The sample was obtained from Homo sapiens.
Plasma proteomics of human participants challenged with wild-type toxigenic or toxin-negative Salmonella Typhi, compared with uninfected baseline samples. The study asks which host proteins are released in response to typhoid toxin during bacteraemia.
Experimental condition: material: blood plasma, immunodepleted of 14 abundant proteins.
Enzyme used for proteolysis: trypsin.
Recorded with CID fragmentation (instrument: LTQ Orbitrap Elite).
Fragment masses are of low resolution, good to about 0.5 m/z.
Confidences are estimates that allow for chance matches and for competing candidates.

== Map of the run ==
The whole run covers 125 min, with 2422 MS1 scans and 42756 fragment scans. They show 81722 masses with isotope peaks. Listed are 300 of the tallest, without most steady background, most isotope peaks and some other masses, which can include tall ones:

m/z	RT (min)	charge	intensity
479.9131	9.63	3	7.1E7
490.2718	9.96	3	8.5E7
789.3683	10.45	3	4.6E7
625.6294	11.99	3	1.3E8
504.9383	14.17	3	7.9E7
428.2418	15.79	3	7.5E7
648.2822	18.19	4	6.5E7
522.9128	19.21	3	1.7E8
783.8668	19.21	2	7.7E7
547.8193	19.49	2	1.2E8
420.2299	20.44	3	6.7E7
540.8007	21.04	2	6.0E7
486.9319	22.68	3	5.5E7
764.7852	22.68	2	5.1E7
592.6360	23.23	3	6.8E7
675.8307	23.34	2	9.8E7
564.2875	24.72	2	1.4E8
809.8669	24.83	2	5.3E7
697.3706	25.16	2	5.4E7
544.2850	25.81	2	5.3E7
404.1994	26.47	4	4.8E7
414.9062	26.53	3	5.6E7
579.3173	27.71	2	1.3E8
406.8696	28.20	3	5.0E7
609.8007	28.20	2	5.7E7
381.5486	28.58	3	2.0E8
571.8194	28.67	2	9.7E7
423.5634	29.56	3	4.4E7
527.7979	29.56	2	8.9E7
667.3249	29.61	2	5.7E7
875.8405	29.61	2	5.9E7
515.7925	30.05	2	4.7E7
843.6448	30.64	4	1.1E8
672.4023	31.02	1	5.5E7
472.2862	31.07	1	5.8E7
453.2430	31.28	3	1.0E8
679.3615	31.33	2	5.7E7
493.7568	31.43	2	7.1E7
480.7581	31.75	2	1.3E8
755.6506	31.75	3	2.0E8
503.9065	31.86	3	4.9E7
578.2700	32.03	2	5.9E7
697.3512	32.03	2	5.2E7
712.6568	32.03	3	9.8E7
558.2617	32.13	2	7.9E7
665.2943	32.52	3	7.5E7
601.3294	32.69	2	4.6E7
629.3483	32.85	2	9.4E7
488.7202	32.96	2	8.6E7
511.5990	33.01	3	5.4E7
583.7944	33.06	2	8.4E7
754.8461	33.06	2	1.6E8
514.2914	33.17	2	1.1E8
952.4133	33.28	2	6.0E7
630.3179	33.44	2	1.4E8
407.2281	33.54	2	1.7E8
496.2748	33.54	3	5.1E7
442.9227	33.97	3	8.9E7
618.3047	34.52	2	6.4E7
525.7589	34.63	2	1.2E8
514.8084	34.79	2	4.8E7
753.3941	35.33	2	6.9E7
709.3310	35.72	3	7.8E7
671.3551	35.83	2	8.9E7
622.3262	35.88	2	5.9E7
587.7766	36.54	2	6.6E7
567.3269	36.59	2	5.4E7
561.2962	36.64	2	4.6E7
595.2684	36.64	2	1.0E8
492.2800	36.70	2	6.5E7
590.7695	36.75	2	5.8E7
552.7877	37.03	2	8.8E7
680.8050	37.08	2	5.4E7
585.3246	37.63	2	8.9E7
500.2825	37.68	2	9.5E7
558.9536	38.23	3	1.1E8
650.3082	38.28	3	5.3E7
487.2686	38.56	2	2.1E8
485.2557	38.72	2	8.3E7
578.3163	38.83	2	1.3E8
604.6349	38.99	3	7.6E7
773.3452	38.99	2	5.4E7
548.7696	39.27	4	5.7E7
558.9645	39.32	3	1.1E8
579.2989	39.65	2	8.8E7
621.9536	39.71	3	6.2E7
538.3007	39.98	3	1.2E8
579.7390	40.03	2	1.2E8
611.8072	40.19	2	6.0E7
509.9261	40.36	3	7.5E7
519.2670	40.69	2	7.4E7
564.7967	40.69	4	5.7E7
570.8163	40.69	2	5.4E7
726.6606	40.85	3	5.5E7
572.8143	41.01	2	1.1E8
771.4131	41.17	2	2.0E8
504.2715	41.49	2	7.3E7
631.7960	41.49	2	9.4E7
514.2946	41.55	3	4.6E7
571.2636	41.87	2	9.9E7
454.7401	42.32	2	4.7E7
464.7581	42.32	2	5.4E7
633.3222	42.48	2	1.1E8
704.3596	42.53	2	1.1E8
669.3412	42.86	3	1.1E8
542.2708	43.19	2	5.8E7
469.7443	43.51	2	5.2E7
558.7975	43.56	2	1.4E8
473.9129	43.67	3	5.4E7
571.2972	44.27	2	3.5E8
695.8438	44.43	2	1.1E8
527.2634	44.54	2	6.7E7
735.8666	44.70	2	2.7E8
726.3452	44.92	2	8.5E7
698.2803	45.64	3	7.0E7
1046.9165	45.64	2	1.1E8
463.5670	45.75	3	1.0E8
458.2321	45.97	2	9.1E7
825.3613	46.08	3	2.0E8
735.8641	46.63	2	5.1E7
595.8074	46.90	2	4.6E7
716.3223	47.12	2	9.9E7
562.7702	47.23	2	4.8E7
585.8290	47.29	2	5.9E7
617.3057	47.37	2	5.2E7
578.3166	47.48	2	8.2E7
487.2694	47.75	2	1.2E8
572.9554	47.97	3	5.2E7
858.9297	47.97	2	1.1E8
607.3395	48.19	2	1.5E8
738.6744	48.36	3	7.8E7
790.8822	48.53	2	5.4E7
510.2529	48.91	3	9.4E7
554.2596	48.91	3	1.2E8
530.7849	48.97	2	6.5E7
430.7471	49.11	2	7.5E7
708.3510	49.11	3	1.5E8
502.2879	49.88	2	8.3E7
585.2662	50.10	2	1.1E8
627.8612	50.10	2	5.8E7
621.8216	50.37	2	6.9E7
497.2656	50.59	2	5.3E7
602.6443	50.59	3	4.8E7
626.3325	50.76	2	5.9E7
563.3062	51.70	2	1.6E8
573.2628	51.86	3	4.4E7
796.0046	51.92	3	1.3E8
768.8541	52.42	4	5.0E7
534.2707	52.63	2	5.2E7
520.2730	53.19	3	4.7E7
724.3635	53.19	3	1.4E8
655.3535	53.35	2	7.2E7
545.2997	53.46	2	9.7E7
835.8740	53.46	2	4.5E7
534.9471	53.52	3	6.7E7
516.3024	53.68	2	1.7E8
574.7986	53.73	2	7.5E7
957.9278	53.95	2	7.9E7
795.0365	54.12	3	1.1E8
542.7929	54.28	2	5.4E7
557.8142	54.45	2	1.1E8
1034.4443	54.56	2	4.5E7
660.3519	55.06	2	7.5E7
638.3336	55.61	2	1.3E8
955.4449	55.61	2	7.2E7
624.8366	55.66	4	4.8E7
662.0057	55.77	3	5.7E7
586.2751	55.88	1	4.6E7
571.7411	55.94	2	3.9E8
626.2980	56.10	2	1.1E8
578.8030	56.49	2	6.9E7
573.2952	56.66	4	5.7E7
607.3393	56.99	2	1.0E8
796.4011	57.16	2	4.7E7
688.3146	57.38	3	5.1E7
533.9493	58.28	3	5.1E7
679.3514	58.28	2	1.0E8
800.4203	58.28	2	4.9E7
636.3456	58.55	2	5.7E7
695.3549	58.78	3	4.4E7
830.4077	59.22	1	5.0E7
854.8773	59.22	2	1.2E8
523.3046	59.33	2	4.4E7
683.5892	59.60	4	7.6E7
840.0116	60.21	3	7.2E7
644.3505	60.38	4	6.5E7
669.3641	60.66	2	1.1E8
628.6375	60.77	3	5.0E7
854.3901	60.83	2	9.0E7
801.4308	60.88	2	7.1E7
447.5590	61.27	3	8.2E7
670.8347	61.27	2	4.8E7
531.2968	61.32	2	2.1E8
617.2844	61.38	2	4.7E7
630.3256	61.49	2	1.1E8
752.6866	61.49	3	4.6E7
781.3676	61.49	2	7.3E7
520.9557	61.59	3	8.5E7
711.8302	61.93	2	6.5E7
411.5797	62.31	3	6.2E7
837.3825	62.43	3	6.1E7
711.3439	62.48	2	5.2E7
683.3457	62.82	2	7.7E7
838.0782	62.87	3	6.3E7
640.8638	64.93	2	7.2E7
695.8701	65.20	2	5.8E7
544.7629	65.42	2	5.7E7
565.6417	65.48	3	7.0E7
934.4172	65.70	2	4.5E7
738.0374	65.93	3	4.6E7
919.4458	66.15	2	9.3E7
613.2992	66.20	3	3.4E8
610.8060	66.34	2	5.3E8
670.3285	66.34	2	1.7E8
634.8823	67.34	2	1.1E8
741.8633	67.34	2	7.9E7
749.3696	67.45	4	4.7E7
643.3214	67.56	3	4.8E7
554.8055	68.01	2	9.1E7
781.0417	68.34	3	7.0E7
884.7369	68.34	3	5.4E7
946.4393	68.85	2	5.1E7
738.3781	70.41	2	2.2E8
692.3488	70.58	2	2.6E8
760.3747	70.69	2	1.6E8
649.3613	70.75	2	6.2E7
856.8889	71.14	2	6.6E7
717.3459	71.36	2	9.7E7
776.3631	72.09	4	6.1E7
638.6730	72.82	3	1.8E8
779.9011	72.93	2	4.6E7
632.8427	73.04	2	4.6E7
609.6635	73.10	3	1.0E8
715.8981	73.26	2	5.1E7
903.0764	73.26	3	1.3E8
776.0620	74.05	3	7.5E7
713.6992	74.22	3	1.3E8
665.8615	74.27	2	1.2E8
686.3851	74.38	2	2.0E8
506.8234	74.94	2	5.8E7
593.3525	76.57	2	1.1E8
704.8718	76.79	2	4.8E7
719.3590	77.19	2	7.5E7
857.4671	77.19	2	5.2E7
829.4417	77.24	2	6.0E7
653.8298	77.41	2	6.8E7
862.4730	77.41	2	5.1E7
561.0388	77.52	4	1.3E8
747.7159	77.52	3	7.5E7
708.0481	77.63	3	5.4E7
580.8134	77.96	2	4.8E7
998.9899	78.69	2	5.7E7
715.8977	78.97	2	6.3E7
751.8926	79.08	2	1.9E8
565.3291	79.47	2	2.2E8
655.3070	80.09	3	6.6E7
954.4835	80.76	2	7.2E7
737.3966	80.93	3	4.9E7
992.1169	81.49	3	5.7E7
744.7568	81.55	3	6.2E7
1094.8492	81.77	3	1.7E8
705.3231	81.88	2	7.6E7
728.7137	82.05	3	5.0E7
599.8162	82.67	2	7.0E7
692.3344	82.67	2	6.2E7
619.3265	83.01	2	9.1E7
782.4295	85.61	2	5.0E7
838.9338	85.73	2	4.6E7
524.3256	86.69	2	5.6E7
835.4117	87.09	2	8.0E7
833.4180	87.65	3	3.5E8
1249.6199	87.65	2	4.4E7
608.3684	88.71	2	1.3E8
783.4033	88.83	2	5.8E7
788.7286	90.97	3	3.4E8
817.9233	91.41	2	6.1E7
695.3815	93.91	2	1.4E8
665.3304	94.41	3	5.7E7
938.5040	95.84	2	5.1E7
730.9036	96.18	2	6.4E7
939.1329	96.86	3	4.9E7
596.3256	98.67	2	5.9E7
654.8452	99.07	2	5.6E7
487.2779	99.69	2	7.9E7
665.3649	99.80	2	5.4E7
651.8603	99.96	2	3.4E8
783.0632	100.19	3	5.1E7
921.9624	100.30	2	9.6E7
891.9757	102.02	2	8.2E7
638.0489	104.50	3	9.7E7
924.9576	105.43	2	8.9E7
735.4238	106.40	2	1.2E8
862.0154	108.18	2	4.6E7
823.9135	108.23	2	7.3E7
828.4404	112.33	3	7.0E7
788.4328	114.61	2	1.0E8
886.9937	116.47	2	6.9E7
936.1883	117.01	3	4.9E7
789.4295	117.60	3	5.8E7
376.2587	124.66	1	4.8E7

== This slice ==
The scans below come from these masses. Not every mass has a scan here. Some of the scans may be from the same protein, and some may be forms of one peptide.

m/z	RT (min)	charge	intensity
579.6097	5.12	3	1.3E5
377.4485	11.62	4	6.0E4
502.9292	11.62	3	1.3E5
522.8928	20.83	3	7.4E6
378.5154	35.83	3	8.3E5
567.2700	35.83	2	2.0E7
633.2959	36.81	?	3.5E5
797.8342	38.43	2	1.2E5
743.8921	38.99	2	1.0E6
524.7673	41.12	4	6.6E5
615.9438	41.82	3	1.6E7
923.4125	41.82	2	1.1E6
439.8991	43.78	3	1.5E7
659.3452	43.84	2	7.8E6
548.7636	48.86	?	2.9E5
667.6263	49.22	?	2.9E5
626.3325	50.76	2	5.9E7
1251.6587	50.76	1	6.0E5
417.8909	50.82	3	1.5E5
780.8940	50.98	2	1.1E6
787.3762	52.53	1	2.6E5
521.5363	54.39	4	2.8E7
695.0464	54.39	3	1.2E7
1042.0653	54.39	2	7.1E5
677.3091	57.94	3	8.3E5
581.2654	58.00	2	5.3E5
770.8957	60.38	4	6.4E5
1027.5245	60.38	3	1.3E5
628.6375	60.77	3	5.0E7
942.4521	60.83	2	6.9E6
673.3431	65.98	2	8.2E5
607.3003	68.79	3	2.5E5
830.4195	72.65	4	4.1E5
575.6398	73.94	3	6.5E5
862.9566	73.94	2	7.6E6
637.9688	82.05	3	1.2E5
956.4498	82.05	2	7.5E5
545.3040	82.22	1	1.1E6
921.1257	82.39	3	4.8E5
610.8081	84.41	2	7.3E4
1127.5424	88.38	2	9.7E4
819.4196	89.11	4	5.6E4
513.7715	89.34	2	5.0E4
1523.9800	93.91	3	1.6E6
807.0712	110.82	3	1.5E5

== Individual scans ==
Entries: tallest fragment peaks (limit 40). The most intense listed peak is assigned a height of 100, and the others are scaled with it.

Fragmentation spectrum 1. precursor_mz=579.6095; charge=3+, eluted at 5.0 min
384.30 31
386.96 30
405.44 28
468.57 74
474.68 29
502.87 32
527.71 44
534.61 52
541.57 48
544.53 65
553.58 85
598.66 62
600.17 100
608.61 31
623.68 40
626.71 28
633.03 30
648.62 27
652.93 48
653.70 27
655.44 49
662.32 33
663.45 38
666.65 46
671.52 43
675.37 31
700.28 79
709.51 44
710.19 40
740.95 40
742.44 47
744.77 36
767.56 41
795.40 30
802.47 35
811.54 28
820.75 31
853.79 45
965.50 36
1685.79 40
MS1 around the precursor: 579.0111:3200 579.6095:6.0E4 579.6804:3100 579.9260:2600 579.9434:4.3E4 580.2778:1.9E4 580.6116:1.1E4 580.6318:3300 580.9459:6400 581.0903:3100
Peak annotations: 767.56 = y6 | 384.30 = y6(2+) | 965.50 = y8 | 662.32 = y11(2+) | 742.44 = y12(2+) | 820.75 = y14(2+) | 386.96 = b7(2+) | 534.61 = b10(2+) | 598.66 = b11(2+) | 811.54 = y14-H2O(2+) | 474.68 = y8-H2O(2+) or y8-NH3(2+)
ID: PGVC[+57.0215]SRDPTPEQTHR 0.99
Source protein: Alpha-2-antiplasmin (SERPINF2, P08697)

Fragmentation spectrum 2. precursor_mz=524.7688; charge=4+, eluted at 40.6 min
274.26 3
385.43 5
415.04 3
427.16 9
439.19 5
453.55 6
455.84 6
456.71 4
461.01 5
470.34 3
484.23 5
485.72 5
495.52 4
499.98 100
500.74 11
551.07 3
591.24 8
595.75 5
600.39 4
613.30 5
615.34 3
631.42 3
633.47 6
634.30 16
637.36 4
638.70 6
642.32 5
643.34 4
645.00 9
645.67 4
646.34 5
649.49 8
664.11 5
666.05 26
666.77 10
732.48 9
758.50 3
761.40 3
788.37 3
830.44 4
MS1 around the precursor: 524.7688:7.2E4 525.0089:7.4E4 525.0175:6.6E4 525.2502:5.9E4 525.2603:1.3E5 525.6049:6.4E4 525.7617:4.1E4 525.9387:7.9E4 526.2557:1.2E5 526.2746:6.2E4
Peak annotations: 591.24 = y15(3+) | 634.30 = y16(3+) | 427.16 = b8(2+) | 732.48 = b13(2+) | 615.34 = y5-H2O | 499.98 = y8(2+) or b9(2+) | 666.77 = y11(2+) or y17(3+)
ID: VPEARPN[+0.9840]SM[+15.9949]VVEHPEFLK 0.35
Source protein: Gelsolin (GSN, P06396), if the peptide is right

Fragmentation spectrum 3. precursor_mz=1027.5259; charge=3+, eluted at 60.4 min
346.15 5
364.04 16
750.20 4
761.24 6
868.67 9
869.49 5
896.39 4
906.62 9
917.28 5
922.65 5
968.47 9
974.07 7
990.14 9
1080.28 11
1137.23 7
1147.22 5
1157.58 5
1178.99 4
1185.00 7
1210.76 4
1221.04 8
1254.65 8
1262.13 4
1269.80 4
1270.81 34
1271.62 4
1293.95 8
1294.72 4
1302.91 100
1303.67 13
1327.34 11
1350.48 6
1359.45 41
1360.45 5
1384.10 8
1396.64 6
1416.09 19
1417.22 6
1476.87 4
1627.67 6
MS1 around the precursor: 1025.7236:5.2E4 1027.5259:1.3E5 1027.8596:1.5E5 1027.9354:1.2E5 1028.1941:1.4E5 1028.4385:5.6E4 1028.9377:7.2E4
Peak annotations: 761.24 = y7 | 1157.58 = y11 | 974.07 = y19(2+) | 1080.28 = y21(2+) | 1137.23 = y22(2+) | 1210.76 = y23(2+) | 1302.91 = y25(2+) | 868.67 = y25(3+) | 1359.45 = y26(2+) | 906.62 = y26(3+) | 364.04 = b3 | 346.15 = b3-H2O | 1416.09 = y27(2+) or b27-H2O(2+)
ID: IHILPSM[+15.9949]NPDGYEVAAAQGPNKPGYLVGR 0.90
Source protein: Carboxypeptidase N catalytic chain (CPN1, P15169)

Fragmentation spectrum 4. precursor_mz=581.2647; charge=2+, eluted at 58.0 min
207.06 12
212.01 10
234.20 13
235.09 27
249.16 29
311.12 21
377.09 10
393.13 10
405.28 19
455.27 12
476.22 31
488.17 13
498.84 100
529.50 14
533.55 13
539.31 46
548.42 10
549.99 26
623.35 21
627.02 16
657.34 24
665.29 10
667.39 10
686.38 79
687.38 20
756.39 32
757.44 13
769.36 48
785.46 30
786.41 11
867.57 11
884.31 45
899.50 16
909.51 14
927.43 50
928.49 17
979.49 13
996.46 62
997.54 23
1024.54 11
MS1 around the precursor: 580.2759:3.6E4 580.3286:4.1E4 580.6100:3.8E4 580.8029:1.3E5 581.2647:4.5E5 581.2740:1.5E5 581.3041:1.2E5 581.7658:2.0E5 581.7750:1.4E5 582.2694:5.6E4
Peak annotations: 539.31 = y4 | 686.38 = y5 | 785.46 = y6 | 899.50 = y7 | 996.46 = y8 | 498.84 = y8(2+) | 377.09 = b3 | 476.22 = b4 | 623.35 = b5 | 979.49 = y8-NH3 | 235.09 = a2 | 687.38 = y5+i | 786.41 = y6+i | 997.54 = y8+i
ID: [+27.9949]-HPNVFGFC[+57.0215]R 0.85
Source protein: Histidine-rich glycoprotein (HRG, P04196)

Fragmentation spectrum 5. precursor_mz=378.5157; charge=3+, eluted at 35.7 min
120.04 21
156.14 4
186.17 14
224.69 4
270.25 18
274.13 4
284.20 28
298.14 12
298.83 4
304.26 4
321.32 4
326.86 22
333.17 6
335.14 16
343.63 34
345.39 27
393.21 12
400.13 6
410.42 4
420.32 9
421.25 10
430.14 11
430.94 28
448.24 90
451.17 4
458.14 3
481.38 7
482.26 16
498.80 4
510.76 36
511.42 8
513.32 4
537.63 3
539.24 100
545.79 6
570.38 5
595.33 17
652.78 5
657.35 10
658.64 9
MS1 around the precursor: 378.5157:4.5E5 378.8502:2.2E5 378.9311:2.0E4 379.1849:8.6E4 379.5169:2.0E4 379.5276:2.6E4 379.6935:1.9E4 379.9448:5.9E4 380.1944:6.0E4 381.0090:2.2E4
Against scan 4, this peptide measures about 27.99 Da lighter. Recurring here: that scan's y4 and y8(2+). Moved by the same mass: that scan's b4 to 448.24, b5 to 595.33.
Peak annotations: 335.14 = y2 | 482.26 = y3 | 539.24 = y4 | 270.25 = y4(2+) | 343.63 = y5(2+) | 393.21 = y6(2+) | 498.80 = y8(2+) | 448.24 = b4 | 224.69 = b4(2+) | 595.33 = b5 | 298.14 = b5(2+) | 326.86 = b6(2+) | 400.13 = b7(2+) | 120.04 = imm F
ID: HPNVFGFC[+57.0215]R 0.99
Source protein: Histidine-rich glycoprotein (HRG, P04196)

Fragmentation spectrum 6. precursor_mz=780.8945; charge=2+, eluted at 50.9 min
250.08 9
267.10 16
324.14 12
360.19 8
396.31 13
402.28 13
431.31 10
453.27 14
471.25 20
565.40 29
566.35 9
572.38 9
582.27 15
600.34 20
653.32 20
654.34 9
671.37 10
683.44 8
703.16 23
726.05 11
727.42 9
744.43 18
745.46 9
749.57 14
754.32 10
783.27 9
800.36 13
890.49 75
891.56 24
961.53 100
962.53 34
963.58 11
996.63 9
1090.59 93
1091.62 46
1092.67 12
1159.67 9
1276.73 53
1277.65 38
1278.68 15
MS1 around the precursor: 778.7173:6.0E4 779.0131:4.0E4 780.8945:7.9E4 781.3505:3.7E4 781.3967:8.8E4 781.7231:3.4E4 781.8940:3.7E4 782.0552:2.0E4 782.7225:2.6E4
Peak annotations: 402.28 = y3 | 565.40 = y4 | 890.49 = y7 | 961.53 = y8 | 1090.59 = y9 | 1276.73 = y10 | 703.16 = y11(2+) | 471.25 = b3 | 600.34 = b4 | 671.37 = b5 | 800.36 = b6 | 996.63 = b8 | 1159.67 = b9 | 744.43 = y6-NH3 | 267.10 = b2-H2O | 453.27 = b3-H2O | 582.27 = b4-H2O | 653.32 = b5-H2O | 783.27 = b6-NH3 | 572.38 = a4 | 566.35 = y4+i | 745.46 = y6-NH3+i | 891.56 = y7+i | 962.53 = y8+i | 1091.62 = y9+i | 1277.65 = y10+i
ID: [+27.9949]-QKWEAEPVYVQR 0.75; alternatively QK[+27.9949]WEAEPVYVQR 0.10
Source protein: Zinc-alpha-2-glycoprotein (AZGP1, P25311)

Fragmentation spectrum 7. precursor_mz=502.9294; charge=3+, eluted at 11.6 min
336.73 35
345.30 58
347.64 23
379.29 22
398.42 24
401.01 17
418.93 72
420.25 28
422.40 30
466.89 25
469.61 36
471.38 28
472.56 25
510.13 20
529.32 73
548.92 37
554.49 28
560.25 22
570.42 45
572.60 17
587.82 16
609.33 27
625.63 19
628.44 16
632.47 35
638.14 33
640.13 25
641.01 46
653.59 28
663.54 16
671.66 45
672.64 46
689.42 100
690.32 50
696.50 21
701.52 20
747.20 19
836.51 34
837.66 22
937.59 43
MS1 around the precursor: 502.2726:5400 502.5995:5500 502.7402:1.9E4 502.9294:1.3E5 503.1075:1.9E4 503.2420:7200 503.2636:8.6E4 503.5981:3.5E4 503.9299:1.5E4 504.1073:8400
Peak annotations: 529.32 = y5 | 689.42 = y6 | 345.30 = y6(2+) | 836.51 = y7 | 418.93 = y7(2+) | 937.59 = y8 | 469.61 = y8(2+) | 632.47 = y11(2+) | 471.38 = b5 | 570.42 = b6 | 671.66 = b7 | 401.01 = b8-H2O(2+) | 628.44 = b12-H2O(2+) | 690.32 = y6+i | 837.66 = y7+i
ID: SGVKVVTFC[+57.0215]GHTSK 0.99
Source protein: Complement C1q subcomponent subunit C (C1QC, P02747)

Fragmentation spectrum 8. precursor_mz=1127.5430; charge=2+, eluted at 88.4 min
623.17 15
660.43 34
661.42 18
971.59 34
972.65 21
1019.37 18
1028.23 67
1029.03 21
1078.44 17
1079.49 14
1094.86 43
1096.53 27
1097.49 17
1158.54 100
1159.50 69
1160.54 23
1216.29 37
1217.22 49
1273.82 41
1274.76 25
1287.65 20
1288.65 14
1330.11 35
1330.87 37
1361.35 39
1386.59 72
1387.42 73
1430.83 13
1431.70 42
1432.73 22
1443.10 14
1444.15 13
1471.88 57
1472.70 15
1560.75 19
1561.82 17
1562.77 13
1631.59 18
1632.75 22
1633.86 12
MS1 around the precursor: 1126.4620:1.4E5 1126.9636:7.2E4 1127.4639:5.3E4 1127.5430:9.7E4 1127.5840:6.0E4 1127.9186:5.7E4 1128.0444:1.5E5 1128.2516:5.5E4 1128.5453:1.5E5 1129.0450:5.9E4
Peak annotations: 1158.54 = y11 | 1287.65 = y12 | 1431.70 = y14 | 1560.75 = y15 | 1028.23 = y20(2+) | 1096.53 = b11 | 1097.49 = b11+i | 1159.50 = y11+i | 1288.65 = y12+i | 1432.73 = y14+i | 1561.82 = y15+i
ID: AQPVQVAEGSEPD[-18.0106]GFWEALGGK 0.30; alternatively AQPVQVAEGSEPDGFWE[-18.0106]ALGGK 0.10
Source protein: Gelsolin (GSN, P06396), if the peptide is right

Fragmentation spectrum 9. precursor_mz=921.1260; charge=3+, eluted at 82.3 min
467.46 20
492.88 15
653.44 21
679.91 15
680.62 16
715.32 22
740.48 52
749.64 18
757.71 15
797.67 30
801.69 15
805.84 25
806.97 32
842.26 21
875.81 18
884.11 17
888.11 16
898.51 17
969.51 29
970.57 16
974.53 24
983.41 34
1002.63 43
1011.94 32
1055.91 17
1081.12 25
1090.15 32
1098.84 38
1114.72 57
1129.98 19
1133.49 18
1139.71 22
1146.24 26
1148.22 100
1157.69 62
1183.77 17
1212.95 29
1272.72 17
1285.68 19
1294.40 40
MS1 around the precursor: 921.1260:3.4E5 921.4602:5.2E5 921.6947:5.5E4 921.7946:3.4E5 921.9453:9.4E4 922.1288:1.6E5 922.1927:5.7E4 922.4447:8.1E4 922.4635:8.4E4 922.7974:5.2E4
Peak annotations: 467.46 = y3 | 653.44 = y5 | 740.48 = y6 | 898.51 = y8 | 969.51 = y9 | 1002.63 = b10 | 679.91 = b14(2+) | 983.41 = b20(2+) | 1011.94 = b21(2+) | 1098.84 = b23(2+) | 1148.22 = b24(2+) | 1212.95 = b25(2+) | 1294.40 = b26(2+) | 1272.72 = y12-H2O | 888.11 = b18-H2O(2+) | 970.57 = y9+i
ID: HPPVVMNGAVADGILASYATGSSVEYR 0.90
Source protein: Coagulation factor XIII B chain (F13B, P05160)

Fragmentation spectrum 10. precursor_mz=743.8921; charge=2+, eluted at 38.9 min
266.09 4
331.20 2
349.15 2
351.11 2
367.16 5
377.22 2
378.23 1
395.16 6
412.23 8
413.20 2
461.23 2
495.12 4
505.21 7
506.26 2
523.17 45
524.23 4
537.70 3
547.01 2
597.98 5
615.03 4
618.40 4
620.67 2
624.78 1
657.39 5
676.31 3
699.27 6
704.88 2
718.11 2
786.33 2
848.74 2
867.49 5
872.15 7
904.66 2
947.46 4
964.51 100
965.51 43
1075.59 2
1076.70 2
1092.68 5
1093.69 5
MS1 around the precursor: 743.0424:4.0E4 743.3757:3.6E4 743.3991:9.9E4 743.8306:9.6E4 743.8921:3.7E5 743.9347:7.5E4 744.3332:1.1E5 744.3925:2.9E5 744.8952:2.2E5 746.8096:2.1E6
Peak annotations: 867.49 = y8 | 964.51 = y9 | 1092.68 = y10 | 395.16 = b3 | 523.17 = b4 | 947.46 = y9-NH3 | 1075.59 = y10-NH3 | 377.22 = b3-H2O | 505.21 = b4-H2O | 699.27 = b6-H2O | 367.16 = a3 | 495.12 = a4 | 524.23 = b4+i | 965.51 = y9+i | 1076.70 = y10-NH3+i
ID: [+27.9949]-QTHQPPAPNSLIR 0.35
Source protein: Complement C1q subcomponent subunit C (C1QC, P02747), if the peptide is right

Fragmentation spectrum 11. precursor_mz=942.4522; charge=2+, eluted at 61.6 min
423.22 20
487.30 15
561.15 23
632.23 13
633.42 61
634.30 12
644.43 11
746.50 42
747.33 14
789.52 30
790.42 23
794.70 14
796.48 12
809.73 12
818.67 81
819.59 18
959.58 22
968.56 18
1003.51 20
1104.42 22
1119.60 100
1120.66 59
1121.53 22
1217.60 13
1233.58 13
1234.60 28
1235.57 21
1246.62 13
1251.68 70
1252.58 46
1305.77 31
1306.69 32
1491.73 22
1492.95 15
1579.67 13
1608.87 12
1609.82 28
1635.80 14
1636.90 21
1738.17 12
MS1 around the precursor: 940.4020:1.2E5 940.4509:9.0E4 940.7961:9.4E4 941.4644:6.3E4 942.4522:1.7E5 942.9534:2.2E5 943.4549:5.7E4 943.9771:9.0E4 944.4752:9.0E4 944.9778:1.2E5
Peak annotations: 423.22 = y3 | 633.42 = y5 | 789.52 = y6 | 959.58 = y8 | 1119.60 = y9 | 1234.60 = y10 | 1305.77 = y11 | 1491.73 = y13 | 746.50 = y13(2+) | 1635.80 = y15 | 818.67 = y15(2+) | 1251.68 = b12 | 1608.87 = b15 | 1217.60 = y10-NH3 | 644.43 = y11-H2O(2+) | 561.15 = b6-H2O | 632.23 = b7-H2O | 1233.58 = b12-H2O | 634.30 = y5+i | 1120.66 = y9+i | 1235.57 = y10+i | 1252.58 = b12+i
ID: TFGSGEADC[+57.0215]GLRPLFEK 0.99
Source protein: Prothrombin (F2, P00734)

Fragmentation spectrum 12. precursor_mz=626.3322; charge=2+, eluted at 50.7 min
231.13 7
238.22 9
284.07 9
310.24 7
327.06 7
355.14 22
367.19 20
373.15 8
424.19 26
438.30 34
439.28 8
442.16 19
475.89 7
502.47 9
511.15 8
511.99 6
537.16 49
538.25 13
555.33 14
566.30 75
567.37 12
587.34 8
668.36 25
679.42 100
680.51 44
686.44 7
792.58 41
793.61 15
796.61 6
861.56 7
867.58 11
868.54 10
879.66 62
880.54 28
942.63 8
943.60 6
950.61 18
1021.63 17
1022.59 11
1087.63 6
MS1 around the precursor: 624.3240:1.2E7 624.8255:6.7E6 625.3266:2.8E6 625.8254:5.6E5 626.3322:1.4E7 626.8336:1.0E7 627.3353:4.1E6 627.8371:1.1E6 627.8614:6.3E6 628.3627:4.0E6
Peak annotations: 310.24 = y2 | 367.19 = y3 | 438.30 = y4 | 566.30 = y5 | 679.42 = y6 | 792.58 = y7 | 879.66 = y8 | 950.61 = y9 | 475.89 = y9(2+) | 1021.63 = y10 | 231.13 = b2 | 373.15 = b4 | 686.44 = b7 | 942.63 = b10 | 861.56 = y8-H2O | 502.47 = y10-H2O(2+) | 284.07 = b3-H2O | 355.14 = b4-H2O | 442.16 = b5-H2O | 555.33 = b6-H2O | 668.36 = b7-H2O | 796.61 = b8-H2O | 867.58 = b9-H2O | 1087.63 = b11-H2O | 439.28 = y4+i | 567.37 = y5+i | 680.51 = y6+i | 793.61 = y7+i | 880.54 = y8+i | 943.60 = b10+i | 1022.59 = y10+i
ID: ETAASLLQAGYK 0.99
Source protein: Prothrombin (F2, P00734)

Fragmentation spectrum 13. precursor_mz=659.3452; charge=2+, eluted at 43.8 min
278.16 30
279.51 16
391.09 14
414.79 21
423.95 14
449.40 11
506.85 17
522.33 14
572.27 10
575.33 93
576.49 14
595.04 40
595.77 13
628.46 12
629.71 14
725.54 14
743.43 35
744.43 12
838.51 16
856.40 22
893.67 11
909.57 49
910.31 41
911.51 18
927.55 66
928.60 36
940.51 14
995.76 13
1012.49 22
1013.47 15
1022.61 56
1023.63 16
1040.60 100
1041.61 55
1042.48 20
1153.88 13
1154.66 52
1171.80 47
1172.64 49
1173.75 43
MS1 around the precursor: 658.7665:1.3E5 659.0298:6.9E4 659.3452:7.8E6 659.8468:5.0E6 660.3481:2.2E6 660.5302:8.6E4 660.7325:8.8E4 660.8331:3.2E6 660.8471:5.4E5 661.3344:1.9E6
Peak annotations: 278.16 = y2 | 575.33 = y5 | 423.95 = y7(2+) | 595.04 = y10(2+) | 628.46 = b5 | 743.43 = b6 | 856.40 = b7 | 927.55 = b8 | 1040.60 = b9 | 414.79 = y7-H2O(2+) | 838.51 = b7-H2O | 909.57 = b8-H2O | 1022.61 = b9-H2O | 576.49 = y5+i | 744.43 = b6+i | 928.60 = b8+i | 1023.63 = b9-H2O+i | 1041.61 = b9+i
ID: ENLDRDIALMK 0.99
Source protein: Prothrombin (F2, P00734)

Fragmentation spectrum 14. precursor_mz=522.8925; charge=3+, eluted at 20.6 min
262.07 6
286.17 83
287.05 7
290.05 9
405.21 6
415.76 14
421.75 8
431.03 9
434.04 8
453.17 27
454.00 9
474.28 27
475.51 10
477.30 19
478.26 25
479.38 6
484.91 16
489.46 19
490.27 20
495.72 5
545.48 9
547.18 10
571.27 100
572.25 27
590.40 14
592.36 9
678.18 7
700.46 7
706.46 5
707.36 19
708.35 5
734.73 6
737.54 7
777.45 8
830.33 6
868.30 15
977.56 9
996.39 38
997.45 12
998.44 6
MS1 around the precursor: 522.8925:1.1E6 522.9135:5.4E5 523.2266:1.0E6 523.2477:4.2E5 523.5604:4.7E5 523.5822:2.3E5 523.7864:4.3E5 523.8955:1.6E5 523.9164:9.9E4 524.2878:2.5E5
Peak annotations: 262.07 = y2 | 474.28 = y4 | 571.27 = y5 | 286.17 = y5(2+) | 700.46 = y6 | 431.03 = y7(2+) | 545.48 = y9(2+) | 478.26 = b3 | 592.36 = b4 | 707.36 = b5 | 434.04 = b6(2+) | 996.39 = b7 | 547.18 = b8(2+) | 421.75 = y7-H2O(2+) | 479.38 = b3+i | 572.25 = y5+i | 708.35 = b5+i | 997.45 = b7+i
ID: KYWNDC[+57.0215]EPPDSR 0.99
Source protein: Histidine-rich glycoprotein (HRG, P04196)

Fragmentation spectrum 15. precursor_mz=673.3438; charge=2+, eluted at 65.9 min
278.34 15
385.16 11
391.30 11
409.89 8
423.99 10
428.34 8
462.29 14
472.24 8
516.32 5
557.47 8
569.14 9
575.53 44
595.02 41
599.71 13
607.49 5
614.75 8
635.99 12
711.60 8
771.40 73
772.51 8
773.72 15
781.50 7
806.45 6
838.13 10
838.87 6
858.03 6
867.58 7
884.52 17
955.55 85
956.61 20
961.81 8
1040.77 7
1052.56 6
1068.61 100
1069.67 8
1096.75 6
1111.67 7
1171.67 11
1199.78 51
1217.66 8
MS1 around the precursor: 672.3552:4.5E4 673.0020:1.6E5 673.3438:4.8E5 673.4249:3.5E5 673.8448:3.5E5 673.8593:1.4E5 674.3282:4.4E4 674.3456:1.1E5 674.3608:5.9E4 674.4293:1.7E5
Compared with scan 13, this peptide measures about 28.00 Da heavier. Recurring here: scan 13's y2, y5, y7(2+) and y10(2+). Moved by the same mass: scan 13's b6 to 771.40, b7 to 884.52, b8 to 955.55, b9 to 1068.61.
Peak annotations: 278.34 = y2 | 391.30 = y3 | 462.29 = y4 | 575.53 = y5 | 423.99 = y7(2+) | 595.02 = y10(2+) | 385.16 = b3 | 771.40 = b6 | 884.52 = b7 | 955.55 = b8 | 1068.61 = b9 | 1199.78 = b10 | 557.47 = y5-H2O | 867.58 = b7-NH3 | 472.24 = a4 | 1171.67 = y10-NH3 or a10 | 772.51 = b6+i | 956.61 = b8+i | 1069.67 = b9+i
ID: [+27.9949]-ENLDRDIALMK 0.90
Source protein: Prothrombin (F2, P00734)

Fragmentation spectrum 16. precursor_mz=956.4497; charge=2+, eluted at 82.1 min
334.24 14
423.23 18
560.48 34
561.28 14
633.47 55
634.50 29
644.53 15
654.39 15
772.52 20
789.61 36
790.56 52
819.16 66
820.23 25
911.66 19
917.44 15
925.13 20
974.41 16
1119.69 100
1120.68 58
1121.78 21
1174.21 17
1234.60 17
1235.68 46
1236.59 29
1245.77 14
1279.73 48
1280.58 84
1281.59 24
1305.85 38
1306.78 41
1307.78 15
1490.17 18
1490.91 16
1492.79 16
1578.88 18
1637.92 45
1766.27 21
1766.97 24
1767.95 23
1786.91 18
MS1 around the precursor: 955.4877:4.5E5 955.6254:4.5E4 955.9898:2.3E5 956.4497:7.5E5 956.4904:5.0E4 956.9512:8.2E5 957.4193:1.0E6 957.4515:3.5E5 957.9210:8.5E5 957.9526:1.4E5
Compared with scan 11, this peptide measures about 28.00 Da heavier. Recurring here: scan 11's y3, y5, y6, y9, y10 and y11. Shifted by that mass: scan 11's b12 to 1279.73.
Peak annotations: 423.23 = y3 | 633.47 = y5 | 789.61 = y6 | 1119.69 = y9 | 560.48 = y9(2+) | 1234.60 = y10 | 1305.85 = y11 | 1578.88 = y14 | 334.24 = b3 | 1279.73 = b12 | 772.52 = y6-NH3 | 644.53 = y11-H2O(2+) | 634.50 = y5+i | 1120.68 = y9+i
ID: [+27.9949]-TFGSGEADC[+57.0215]GLRPLFEK 0.85
Source protein: Prothrombin (F2, P00734)

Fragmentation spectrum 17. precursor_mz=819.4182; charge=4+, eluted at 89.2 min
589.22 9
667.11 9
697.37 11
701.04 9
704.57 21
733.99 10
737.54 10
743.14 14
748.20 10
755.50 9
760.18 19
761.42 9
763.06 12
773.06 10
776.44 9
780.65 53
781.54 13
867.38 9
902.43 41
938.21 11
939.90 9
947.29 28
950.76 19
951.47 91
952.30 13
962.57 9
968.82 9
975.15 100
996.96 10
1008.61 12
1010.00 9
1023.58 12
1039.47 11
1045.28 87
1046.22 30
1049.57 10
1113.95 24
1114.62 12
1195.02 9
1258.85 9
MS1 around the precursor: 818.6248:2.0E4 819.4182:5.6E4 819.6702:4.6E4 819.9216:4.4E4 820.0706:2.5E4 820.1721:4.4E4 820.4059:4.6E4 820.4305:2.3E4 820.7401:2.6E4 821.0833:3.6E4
Peak annotations: 704.57 = y13(2+) | 947.29 = y17(2+) | 996.96 = y18(2+) | 1045.28 = y19(2+) | 697.37 = y19(3+) | 1113.95 = y20(2+) | 780.65 = y21(3+) | 902.43 = y24(3+) | 951.47 = y25(3+) | 975.15 = y26(3+) | 1049.57 = b9 | 755.50 = b7-H2O | 867.38 = y16(2+) or y23-H2O(3+)
ID: [+27.9949]-KPVAFSDYIHPVC[+57.0215]LPDRETAASLLQAGYK 0.25
Source protein: Prothrombin (F2, P00734), if the peptide is right

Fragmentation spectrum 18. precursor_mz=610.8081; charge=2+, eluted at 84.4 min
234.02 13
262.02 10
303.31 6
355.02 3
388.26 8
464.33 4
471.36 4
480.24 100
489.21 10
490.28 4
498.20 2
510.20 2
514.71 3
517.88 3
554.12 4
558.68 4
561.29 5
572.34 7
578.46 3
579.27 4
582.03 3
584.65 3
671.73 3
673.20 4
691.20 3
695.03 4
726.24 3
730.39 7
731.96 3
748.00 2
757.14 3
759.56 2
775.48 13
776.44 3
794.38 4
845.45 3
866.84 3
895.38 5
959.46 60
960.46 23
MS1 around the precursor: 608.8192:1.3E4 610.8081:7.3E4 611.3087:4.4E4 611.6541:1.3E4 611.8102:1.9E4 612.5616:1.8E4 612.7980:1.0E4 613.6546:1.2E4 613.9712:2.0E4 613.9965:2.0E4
Peak annotations: 464.33 = y4 | 579.27 = y5 | 775.48 = y7 | 388.26 = y7(2+) | 959.46 = y9 | 480.24 = y9(2+) | 262.02 = b2 | 561.29 = y5-H2O | 845.45 = y8-NH3 | 234.02 = a2 | 776.44 = y7+i | 960.46 = y9+i
ID: NFPSPVDAAFR 0.75
Source protein: Hemopexin (HPX, P02790), if the peptide is right

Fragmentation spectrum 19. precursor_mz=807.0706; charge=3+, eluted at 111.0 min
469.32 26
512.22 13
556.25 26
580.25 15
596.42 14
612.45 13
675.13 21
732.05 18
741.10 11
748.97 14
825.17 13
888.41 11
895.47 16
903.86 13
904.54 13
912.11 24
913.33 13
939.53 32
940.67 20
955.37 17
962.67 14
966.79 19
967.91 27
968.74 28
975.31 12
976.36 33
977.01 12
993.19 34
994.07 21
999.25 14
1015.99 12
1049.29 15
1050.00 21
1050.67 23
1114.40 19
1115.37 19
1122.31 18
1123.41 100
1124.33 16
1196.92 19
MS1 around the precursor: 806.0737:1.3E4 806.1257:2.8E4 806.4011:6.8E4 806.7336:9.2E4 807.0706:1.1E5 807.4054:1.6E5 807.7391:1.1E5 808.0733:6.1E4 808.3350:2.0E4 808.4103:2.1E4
Peak annotations: 469.32 = y3 | 939.53 = y7 | 580.25 = b5 | 556.25 = b10(2+) | 612.45 = b11(2+) | 741.10 = b14(2+) | 976.36 = b18(2+) | 1050.00 = b19(2+) | 1123.41 = b20(2+) | 732.05 = b14-H2O(2+) | 940.67 = y7+i
ID: HVEDVP[+15.9949]AFQALGSLNDLQFFR 0.20; alternatively H[+15.9949]VEDVPAFQALGSLNDLQFFR 0.10
Source protein: Zinc-alpha-2-glycoprotein (AZGP1, P25311), if the peptide is right

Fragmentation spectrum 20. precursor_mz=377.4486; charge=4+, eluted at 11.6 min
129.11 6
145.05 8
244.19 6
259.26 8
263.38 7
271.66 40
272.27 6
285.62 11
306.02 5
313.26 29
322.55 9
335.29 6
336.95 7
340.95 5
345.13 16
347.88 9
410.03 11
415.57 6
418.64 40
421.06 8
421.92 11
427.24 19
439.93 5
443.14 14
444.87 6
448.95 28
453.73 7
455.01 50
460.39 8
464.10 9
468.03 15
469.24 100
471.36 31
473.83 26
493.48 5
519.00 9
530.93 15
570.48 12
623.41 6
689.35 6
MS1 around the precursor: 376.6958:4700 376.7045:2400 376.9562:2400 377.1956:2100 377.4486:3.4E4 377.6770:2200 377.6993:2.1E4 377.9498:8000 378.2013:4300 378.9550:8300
Same neutral mass as scan 7, in a different charge state and at about the same time. The peaks in common include that scan's b5, b6, y6, y6(2+), y7(2+) and y8(2+).
Peak annotations: 335.29 = y3 | 689.35 = y6 | 345.13 = y6(2+) | 418.64 = y7(2+) | 469.24 = y8(2+) | 313.26 = y8(3+) | 519.00 = y9(2+) | 455.01 = y12(3+) | 145.05 = b2 | 244.19 = b3 | 471.36 = b5 | 570.48 = b6 | 285.62 = b6(2+) | 129.11 = y1-H2O | 460.39 = y8-H2O(2+) | 623.41 = y11-H2O(2+) | 410.03 = b8(2+) or y7-H2O(2+)
ID: SGVKVVTFC[+57.0215]GHTSK 0.99
Source protein: Complement C1q subcomponent subunit C (C1QC, P02747)

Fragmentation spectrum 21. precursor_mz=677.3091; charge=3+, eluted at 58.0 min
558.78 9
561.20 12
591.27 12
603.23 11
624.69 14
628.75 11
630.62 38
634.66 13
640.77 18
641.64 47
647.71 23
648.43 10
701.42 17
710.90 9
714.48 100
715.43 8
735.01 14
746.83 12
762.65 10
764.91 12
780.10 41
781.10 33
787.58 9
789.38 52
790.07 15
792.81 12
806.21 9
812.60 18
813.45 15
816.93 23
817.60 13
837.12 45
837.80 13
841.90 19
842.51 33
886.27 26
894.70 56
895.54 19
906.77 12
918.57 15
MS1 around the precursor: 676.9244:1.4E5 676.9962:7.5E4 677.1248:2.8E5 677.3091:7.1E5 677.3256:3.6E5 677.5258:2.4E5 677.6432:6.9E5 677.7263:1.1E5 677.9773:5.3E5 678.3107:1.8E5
Peak annotations: 701.42 = y6 | 640.77 = y11(2+) | 714.48 = y12(2+) | 780.10 = y13(2+) | 837.12 = y14(2+) | 894.70 = y15(2+) | 630.62 = y16(3+) | 603.23 = b5
ID: [+27.9949]-ITDNMFC[+57.0215]AGYKPDEGKR 0.30
Source protein: Prothrombin (F2, P00734), if the peptide is right

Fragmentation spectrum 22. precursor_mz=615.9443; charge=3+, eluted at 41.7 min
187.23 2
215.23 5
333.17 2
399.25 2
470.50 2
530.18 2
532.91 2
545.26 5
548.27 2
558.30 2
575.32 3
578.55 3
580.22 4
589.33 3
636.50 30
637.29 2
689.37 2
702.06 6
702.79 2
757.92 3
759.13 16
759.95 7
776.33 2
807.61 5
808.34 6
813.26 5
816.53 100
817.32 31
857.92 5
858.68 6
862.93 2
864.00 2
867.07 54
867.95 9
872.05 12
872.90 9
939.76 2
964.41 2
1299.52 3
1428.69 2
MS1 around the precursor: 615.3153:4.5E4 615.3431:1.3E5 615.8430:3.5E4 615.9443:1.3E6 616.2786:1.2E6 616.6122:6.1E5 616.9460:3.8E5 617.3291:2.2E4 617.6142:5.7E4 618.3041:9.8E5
Peak annotations: 545.26 = y5 | 636.50 = y11(2+) | 702.06 = y12(2+) | 759.13 = y13(2+) | 816.53 = y14(2+) | 867.07 = y15(2+) | 215.23 = b2 | 575.32 = b5 | 807.61 = y14-H2O(2+) | 857.92 = y15-H2O(2+)
ID: ITDNMFC[+57.0215]AGYKPDEGK 0.99
Source protein: Prothrombin (F2, P00734)

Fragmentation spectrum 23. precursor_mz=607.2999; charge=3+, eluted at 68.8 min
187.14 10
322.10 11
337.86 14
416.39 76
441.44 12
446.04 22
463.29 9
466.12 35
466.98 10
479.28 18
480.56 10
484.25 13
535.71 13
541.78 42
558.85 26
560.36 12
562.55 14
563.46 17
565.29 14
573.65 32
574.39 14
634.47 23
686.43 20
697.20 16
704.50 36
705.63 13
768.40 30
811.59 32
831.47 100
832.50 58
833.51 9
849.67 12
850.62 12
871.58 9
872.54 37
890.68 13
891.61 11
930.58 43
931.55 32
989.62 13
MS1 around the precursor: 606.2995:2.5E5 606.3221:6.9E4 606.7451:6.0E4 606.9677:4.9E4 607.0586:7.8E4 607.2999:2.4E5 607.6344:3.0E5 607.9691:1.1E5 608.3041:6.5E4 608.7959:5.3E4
Peak annotations: 563.46 = y5 | 634.47 = y6 | 831.47 = y9 | 416.39 = y9(2+) | 930.58 = y10 | 466.12 = y10(2+) | 558.85 = y11(2+) | 697.20 = y13(2+) | 811.59 = y16(2+) | 704.50 = b7 | 890.68 = b8 | 446.04 = b8(2+) | 989.62 = b9 | 565.29 = b11(2+) | 686.43 = b7-H2O | 872.54 = b8-H2O | 705.63 = b7+i | 832.50 = y9+i | 931.55 = y10+i
ID: TPSAAYLWVGT[-18.0106]GASEAEK 0.40
Source protein: Gelsolin (GSN, P06396), if the peptide is right

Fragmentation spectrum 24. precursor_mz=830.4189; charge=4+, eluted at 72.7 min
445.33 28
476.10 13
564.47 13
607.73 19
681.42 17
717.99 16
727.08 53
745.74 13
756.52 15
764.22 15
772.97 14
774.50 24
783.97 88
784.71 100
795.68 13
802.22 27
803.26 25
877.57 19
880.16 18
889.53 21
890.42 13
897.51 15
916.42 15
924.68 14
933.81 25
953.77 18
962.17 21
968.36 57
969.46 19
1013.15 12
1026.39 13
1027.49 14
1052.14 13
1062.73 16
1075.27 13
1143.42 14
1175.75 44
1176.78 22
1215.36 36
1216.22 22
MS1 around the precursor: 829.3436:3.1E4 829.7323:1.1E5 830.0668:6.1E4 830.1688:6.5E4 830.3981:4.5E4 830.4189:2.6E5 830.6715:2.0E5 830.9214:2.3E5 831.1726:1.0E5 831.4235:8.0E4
Peak annotations: 889.53 = y9 | 445.33 = y9(2+) | 727.08 = y15(2+) | 953.77 = y19(2+) | 1027.49 = y20(2+) | 1062.73 = y21(2+) | 1175.75 = y23(2+) | 681.42 = b6 | 968.36 = b9 | 933.81 = b17(2+) | 962.17 = b18(2+) | 772.97 = b22(3+) | 1215.36 = b23(2+) | 924.68 = b17-H2O(2+) | 774.50 = y8-H2O or y16-H2O(2+) | 890.42 = y9+i | 969.46 = b9+i
ID: VHVSEEGTEPEAM[+15.9949]LQVLGPKPALPAGTEDTAK as its M+1 isotope 0.50; alternatively VHVSEEGTEPEAM[+15.9949]LQ[+0.9840]VLGPKPALPAGTEDTAK 0.25
Source protein: Gelsolin (GSN, P06396), if the peptide is right

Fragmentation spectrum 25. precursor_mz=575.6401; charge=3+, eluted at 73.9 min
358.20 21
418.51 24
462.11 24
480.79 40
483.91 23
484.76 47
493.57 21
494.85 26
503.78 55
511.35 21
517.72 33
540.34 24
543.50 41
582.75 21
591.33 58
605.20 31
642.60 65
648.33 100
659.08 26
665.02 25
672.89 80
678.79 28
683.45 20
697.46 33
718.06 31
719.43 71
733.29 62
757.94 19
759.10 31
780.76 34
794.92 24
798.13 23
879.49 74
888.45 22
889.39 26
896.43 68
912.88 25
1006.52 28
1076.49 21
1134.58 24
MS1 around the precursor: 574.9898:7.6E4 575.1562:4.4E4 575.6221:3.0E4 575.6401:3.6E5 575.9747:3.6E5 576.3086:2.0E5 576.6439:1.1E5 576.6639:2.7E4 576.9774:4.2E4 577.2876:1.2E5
Peak annotations: 591.33 = y5 | 648.33 = y6 | 719.43 = y7 | 879.49 = y8 | 683.45 = b6 | 1006.52 = b8 | 503.78 = b8(2+) | 1134.58 = b10 | 733.29 = b13(2+) | 494.85 = b8-H2O(2+)
ID: LLNIQTYC[+57.0215]AGPAYLK 0.90
Source protein: Carboxypeptidase N subunit 2 (CPN2, P22792)

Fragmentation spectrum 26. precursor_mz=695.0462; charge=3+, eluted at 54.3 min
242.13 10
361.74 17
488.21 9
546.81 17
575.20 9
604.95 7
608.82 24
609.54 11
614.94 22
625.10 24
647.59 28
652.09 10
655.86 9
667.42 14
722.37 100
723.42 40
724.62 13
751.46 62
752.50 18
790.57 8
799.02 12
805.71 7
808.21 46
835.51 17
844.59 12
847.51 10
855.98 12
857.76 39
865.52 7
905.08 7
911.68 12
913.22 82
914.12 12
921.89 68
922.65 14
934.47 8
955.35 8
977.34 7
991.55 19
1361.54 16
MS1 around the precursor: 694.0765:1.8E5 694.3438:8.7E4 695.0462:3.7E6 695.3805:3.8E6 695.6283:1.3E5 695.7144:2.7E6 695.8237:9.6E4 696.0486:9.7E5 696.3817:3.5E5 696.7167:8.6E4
Peak annotations: 488.21 = y4 | 722.37 = y6 | 361.74 = y6(2+) | 835.51 = y7 | 546.81 = y9(2+) | 575.20 = y10(2+) | 647.59 = y12(2+) | 751.46 = y14(2+) | 808.21 = y15(2+) | 857.76 = y16(2+) | 921.89 = y17(2+) | 614.94 = y17(3+) | 242.13 = b2 | 790.57 = b7 | 847.51 = b8 | 934.47 = b9 | 991.55 = b10 | 1361.54 = b13 | 911.68 = b17(2+) | 955.35 = b18(2+) | 625.10 = b12(2+) or y5 | 723.42 = y6+i
ID: LQQVLHAGSGPC[+57.0215]LPHLLSR 0.99
Source protein: Alpha-2-antiplasmin (SERPINF2, P08697)

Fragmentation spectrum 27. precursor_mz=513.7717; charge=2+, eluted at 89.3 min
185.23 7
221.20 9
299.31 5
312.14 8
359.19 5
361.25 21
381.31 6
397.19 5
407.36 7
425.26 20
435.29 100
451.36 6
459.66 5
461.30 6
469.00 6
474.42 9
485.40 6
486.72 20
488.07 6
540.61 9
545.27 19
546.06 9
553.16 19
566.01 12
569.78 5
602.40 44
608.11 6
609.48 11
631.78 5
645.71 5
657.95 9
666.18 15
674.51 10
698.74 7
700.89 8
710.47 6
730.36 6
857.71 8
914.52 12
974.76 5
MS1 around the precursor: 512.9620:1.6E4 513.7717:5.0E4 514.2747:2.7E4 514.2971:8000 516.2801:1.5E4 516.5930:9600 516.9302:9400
Peak annotations: 361.25 = y2 | 474.42 = y3 | 602.40 = y4 | 435.29 = y7(2+) | 312.14 = b3 | 425.26 = b4 | 553.16 = b5 | 407.36 = b4-H2O | 397.19 = a4
ID: [+27.9949]-EPGLQIWR 0.90
Source protein: Gelsolin (GSN, P06396)

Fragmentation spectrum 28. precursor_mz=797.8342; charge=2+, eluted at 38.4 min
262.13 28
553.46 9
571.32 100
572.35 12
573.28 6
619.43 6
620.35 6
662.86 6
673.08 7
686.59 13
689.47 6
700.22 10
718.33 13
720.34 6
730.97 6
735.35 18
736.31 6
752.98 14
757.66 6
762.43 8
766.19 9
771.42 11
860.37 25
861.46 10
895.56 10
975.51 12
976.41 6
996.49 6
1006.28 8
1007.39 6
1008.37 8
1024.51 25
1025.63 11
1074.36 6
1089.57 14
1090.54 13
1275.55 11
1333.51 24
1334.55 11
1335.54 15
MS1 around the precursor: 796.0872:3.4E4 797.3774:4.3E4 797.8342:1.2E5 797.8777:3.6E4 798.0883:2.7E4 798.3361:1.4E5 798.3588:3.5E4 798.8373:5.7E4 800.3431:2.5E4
Relative to scan 14, this peptide measures about 28.00 Da heavier. Recurring here: scan 14's y2, y5 and y6. Moved by the same mass: scan 14's b4 to 620.35, b5 to 735.35, b7 to 1024.51.
Peak annotations: 262.13 = y2 | 571.32 = y5 | 700.22 = y6 | 860.37 = y7 | 975.51 = y8 | 1089.57 = y9 | 1275.55 = y10 | 620.35 = b4 | 735.35 = b5 | 895.56 = b6 | 1024.51 = b7 | 1333.51 = b10 | 718.33 = b5-NH3 | 1006.28 = b7-H2O | 996.49 = a7 | 572.35 = y5+i | 736.31 = b5+i | 861.46 = y7+i | 976.41 = y8+i | 1025.63 = b7+i | 1334.55 = b10+i
ID: [+27.9949]-KYWNDC[+57.0215]EPPDSR 0.65; alternatively K[+27.9949]YWNDC[+57.0215]EPPDSR 0.20
Source protein: Histidine-rich glycoprotein (HRG, P04196)

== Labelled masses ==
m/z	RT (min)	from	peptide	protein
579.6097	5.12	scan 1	PGVC[+57.0215]SRDPTPEQTHR	SERPINF2
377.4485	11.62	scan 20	SGVKVVTFC[+57.0215]GHTSK	C1QC
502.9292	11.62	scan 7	SGVKVVTFC[+57.0215]GHTSK	C1QC
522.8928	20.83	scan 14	KYWNDC[+57.0215]EPPDSR	HRG
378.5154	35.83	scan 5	HPNVFGFC[+57.0215]R	HRG
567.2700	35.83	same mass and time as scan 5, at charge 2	HPNVFGFC[+57.0215]R	HRG
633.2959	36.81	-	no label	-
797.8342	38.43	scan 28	[+27.9949]-KYWNDC[+57.0215]EPPDSR (site uncertain)	HRG
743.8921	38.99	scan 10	[+27.9949]-QTHQPPAPNSLIR (only a guess)	C1QC, if the peptide is right
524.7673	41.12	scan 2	VPEARPN[+0.9840]SM[+15.9949]VVEHPEFLK (only a guess)	GSN, if the peptide is right
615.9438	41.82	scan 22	ITDNMFC[+57.0215]AGYKPDEGK	F2
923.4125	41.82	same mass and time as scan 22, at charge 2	ITDNMFC[+57.0215]AGYKPDEGK	F2
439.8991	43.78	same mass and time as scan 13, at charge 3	ENLDRDIALMK	F2
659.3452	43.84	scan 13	ENLDRDIALMK	F2
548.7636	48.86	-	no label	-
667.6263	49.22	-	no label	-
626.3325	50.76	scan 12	ETAASLLQAGYK	F2
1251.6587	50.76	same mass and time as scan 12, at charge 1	ETAASLLQAGYK	F2
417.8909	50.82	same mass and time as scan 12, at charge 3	ETAASLLQAGYK	F2
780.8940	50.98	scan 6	[+27.9949]-QKWEAEPVYVQR (site uncertain)	AZGP1
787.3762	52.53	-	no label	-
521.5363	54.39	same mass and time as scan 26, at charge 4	LQQVLHAGSGPC[+57.0215]LPHLLSR	SERPINF2
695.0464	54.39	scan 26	LQQVLHAGSGPC[+57.0215]LPHLLSR	SERPINF2
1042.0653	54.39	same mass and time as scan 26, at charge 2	LQQVLHAGSGPC[+57.0215]LPHLLSR	SERPINF2
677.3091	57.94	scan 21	[+27.9949]-ITDNMFC[+57.0215]AGYKPDEGKR (only a guess)	F2, if the peptide is right
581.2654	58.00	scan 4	[+27.9949]-HPNVFGFC[+57.0215]R	HRG
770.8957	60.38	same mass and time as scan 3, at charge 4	IHILPSM[+15.9949]NPDGYEVAAAQGPNKPGYLVGR	CPN1
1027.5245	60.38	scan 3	IHILPSM[+15.9949]NPDGYEVAAAQGPNKPGYLVGR	CPN1
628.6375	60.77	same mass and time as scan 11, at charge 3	TFGSGEADC[+57.0215]GLRPLFEK	F2
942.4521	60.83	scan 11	TFGSGEADC[+57.0215]GLRPLFEK	F2
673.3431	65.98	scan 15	[+27.9949]-ENLDRDIALMK	F2
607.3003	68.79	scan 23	TPSAAYLWVGT[-18.0106]GASEAEK (only a guess)	GSN, if the peptide is right
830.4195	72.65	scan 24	VHVSEEGTEPEAM[+15.9949]LQVLGPKPALPAGTEDTAK as its M+1 isotope (uncertain)	GSN, if the peptide is right
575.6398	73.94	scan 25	LLNIQTYC[+57.0215]AGPAYLK	CPN2
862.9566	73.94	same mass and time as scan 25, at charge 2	LLNIQTYC[+57.0215]AGPAYLK	CPN2
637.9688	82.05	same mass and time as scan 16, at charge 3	[+27.9949]-TFGSGEADC[+57.0215]GLRPLFEK	F2
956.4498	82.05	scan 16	[+27.9949]-TFGSGEADC[+57.0215]GLRPLFEK	F2
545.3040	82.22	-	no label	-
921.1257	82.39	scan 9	HPPVVMNGAVADGILASYATGSSVEYR	F13B
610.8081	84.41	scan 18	NFPSPVDAAFR (uncertain)	HPX, if the peptide is right
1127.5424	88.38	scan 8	AQPVQVAEGSEPD[-18.0106]GFWEALGGK (only a guess)	GSN, if the peptide is right
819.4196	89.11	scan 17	[+27.9949]-KPVAFSDYIHPVC[+57.0215]LPDRETAASLLQAGYK (only a guess)	F2, if the peptide is right
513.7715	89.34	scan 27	[+27.9949]-EPGLQIWR	GSN
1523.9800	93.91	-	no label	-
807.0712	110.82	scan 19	HVEDVP[+15.9949]AFQALGSLNDLQFFR (only a guess)	AZGP1, if the peptide is right

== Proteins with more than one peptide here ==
- Scans 1 and 26: 2 peptides of Alpha-2-antiplasmin (SERPINF2, P08697). These scans cover residues 67-81 and 132-150 of its 491 residues.
- Scans 4, 5, 14 and 28: 2 peptides of Histidine-rich glycoprotein (HRG, P04196). These scans cover residues 84-95 and 211-219 of its 525 residues.
- Scans 11, 12, 13, 15, 16 and 22: 4 peptides of Prothrombin (F2, P00734). These scans cover residues 328-344, 457-467, 487-498 and 544-559 of its 622 residues. Scans 17 and 21 may belong here too.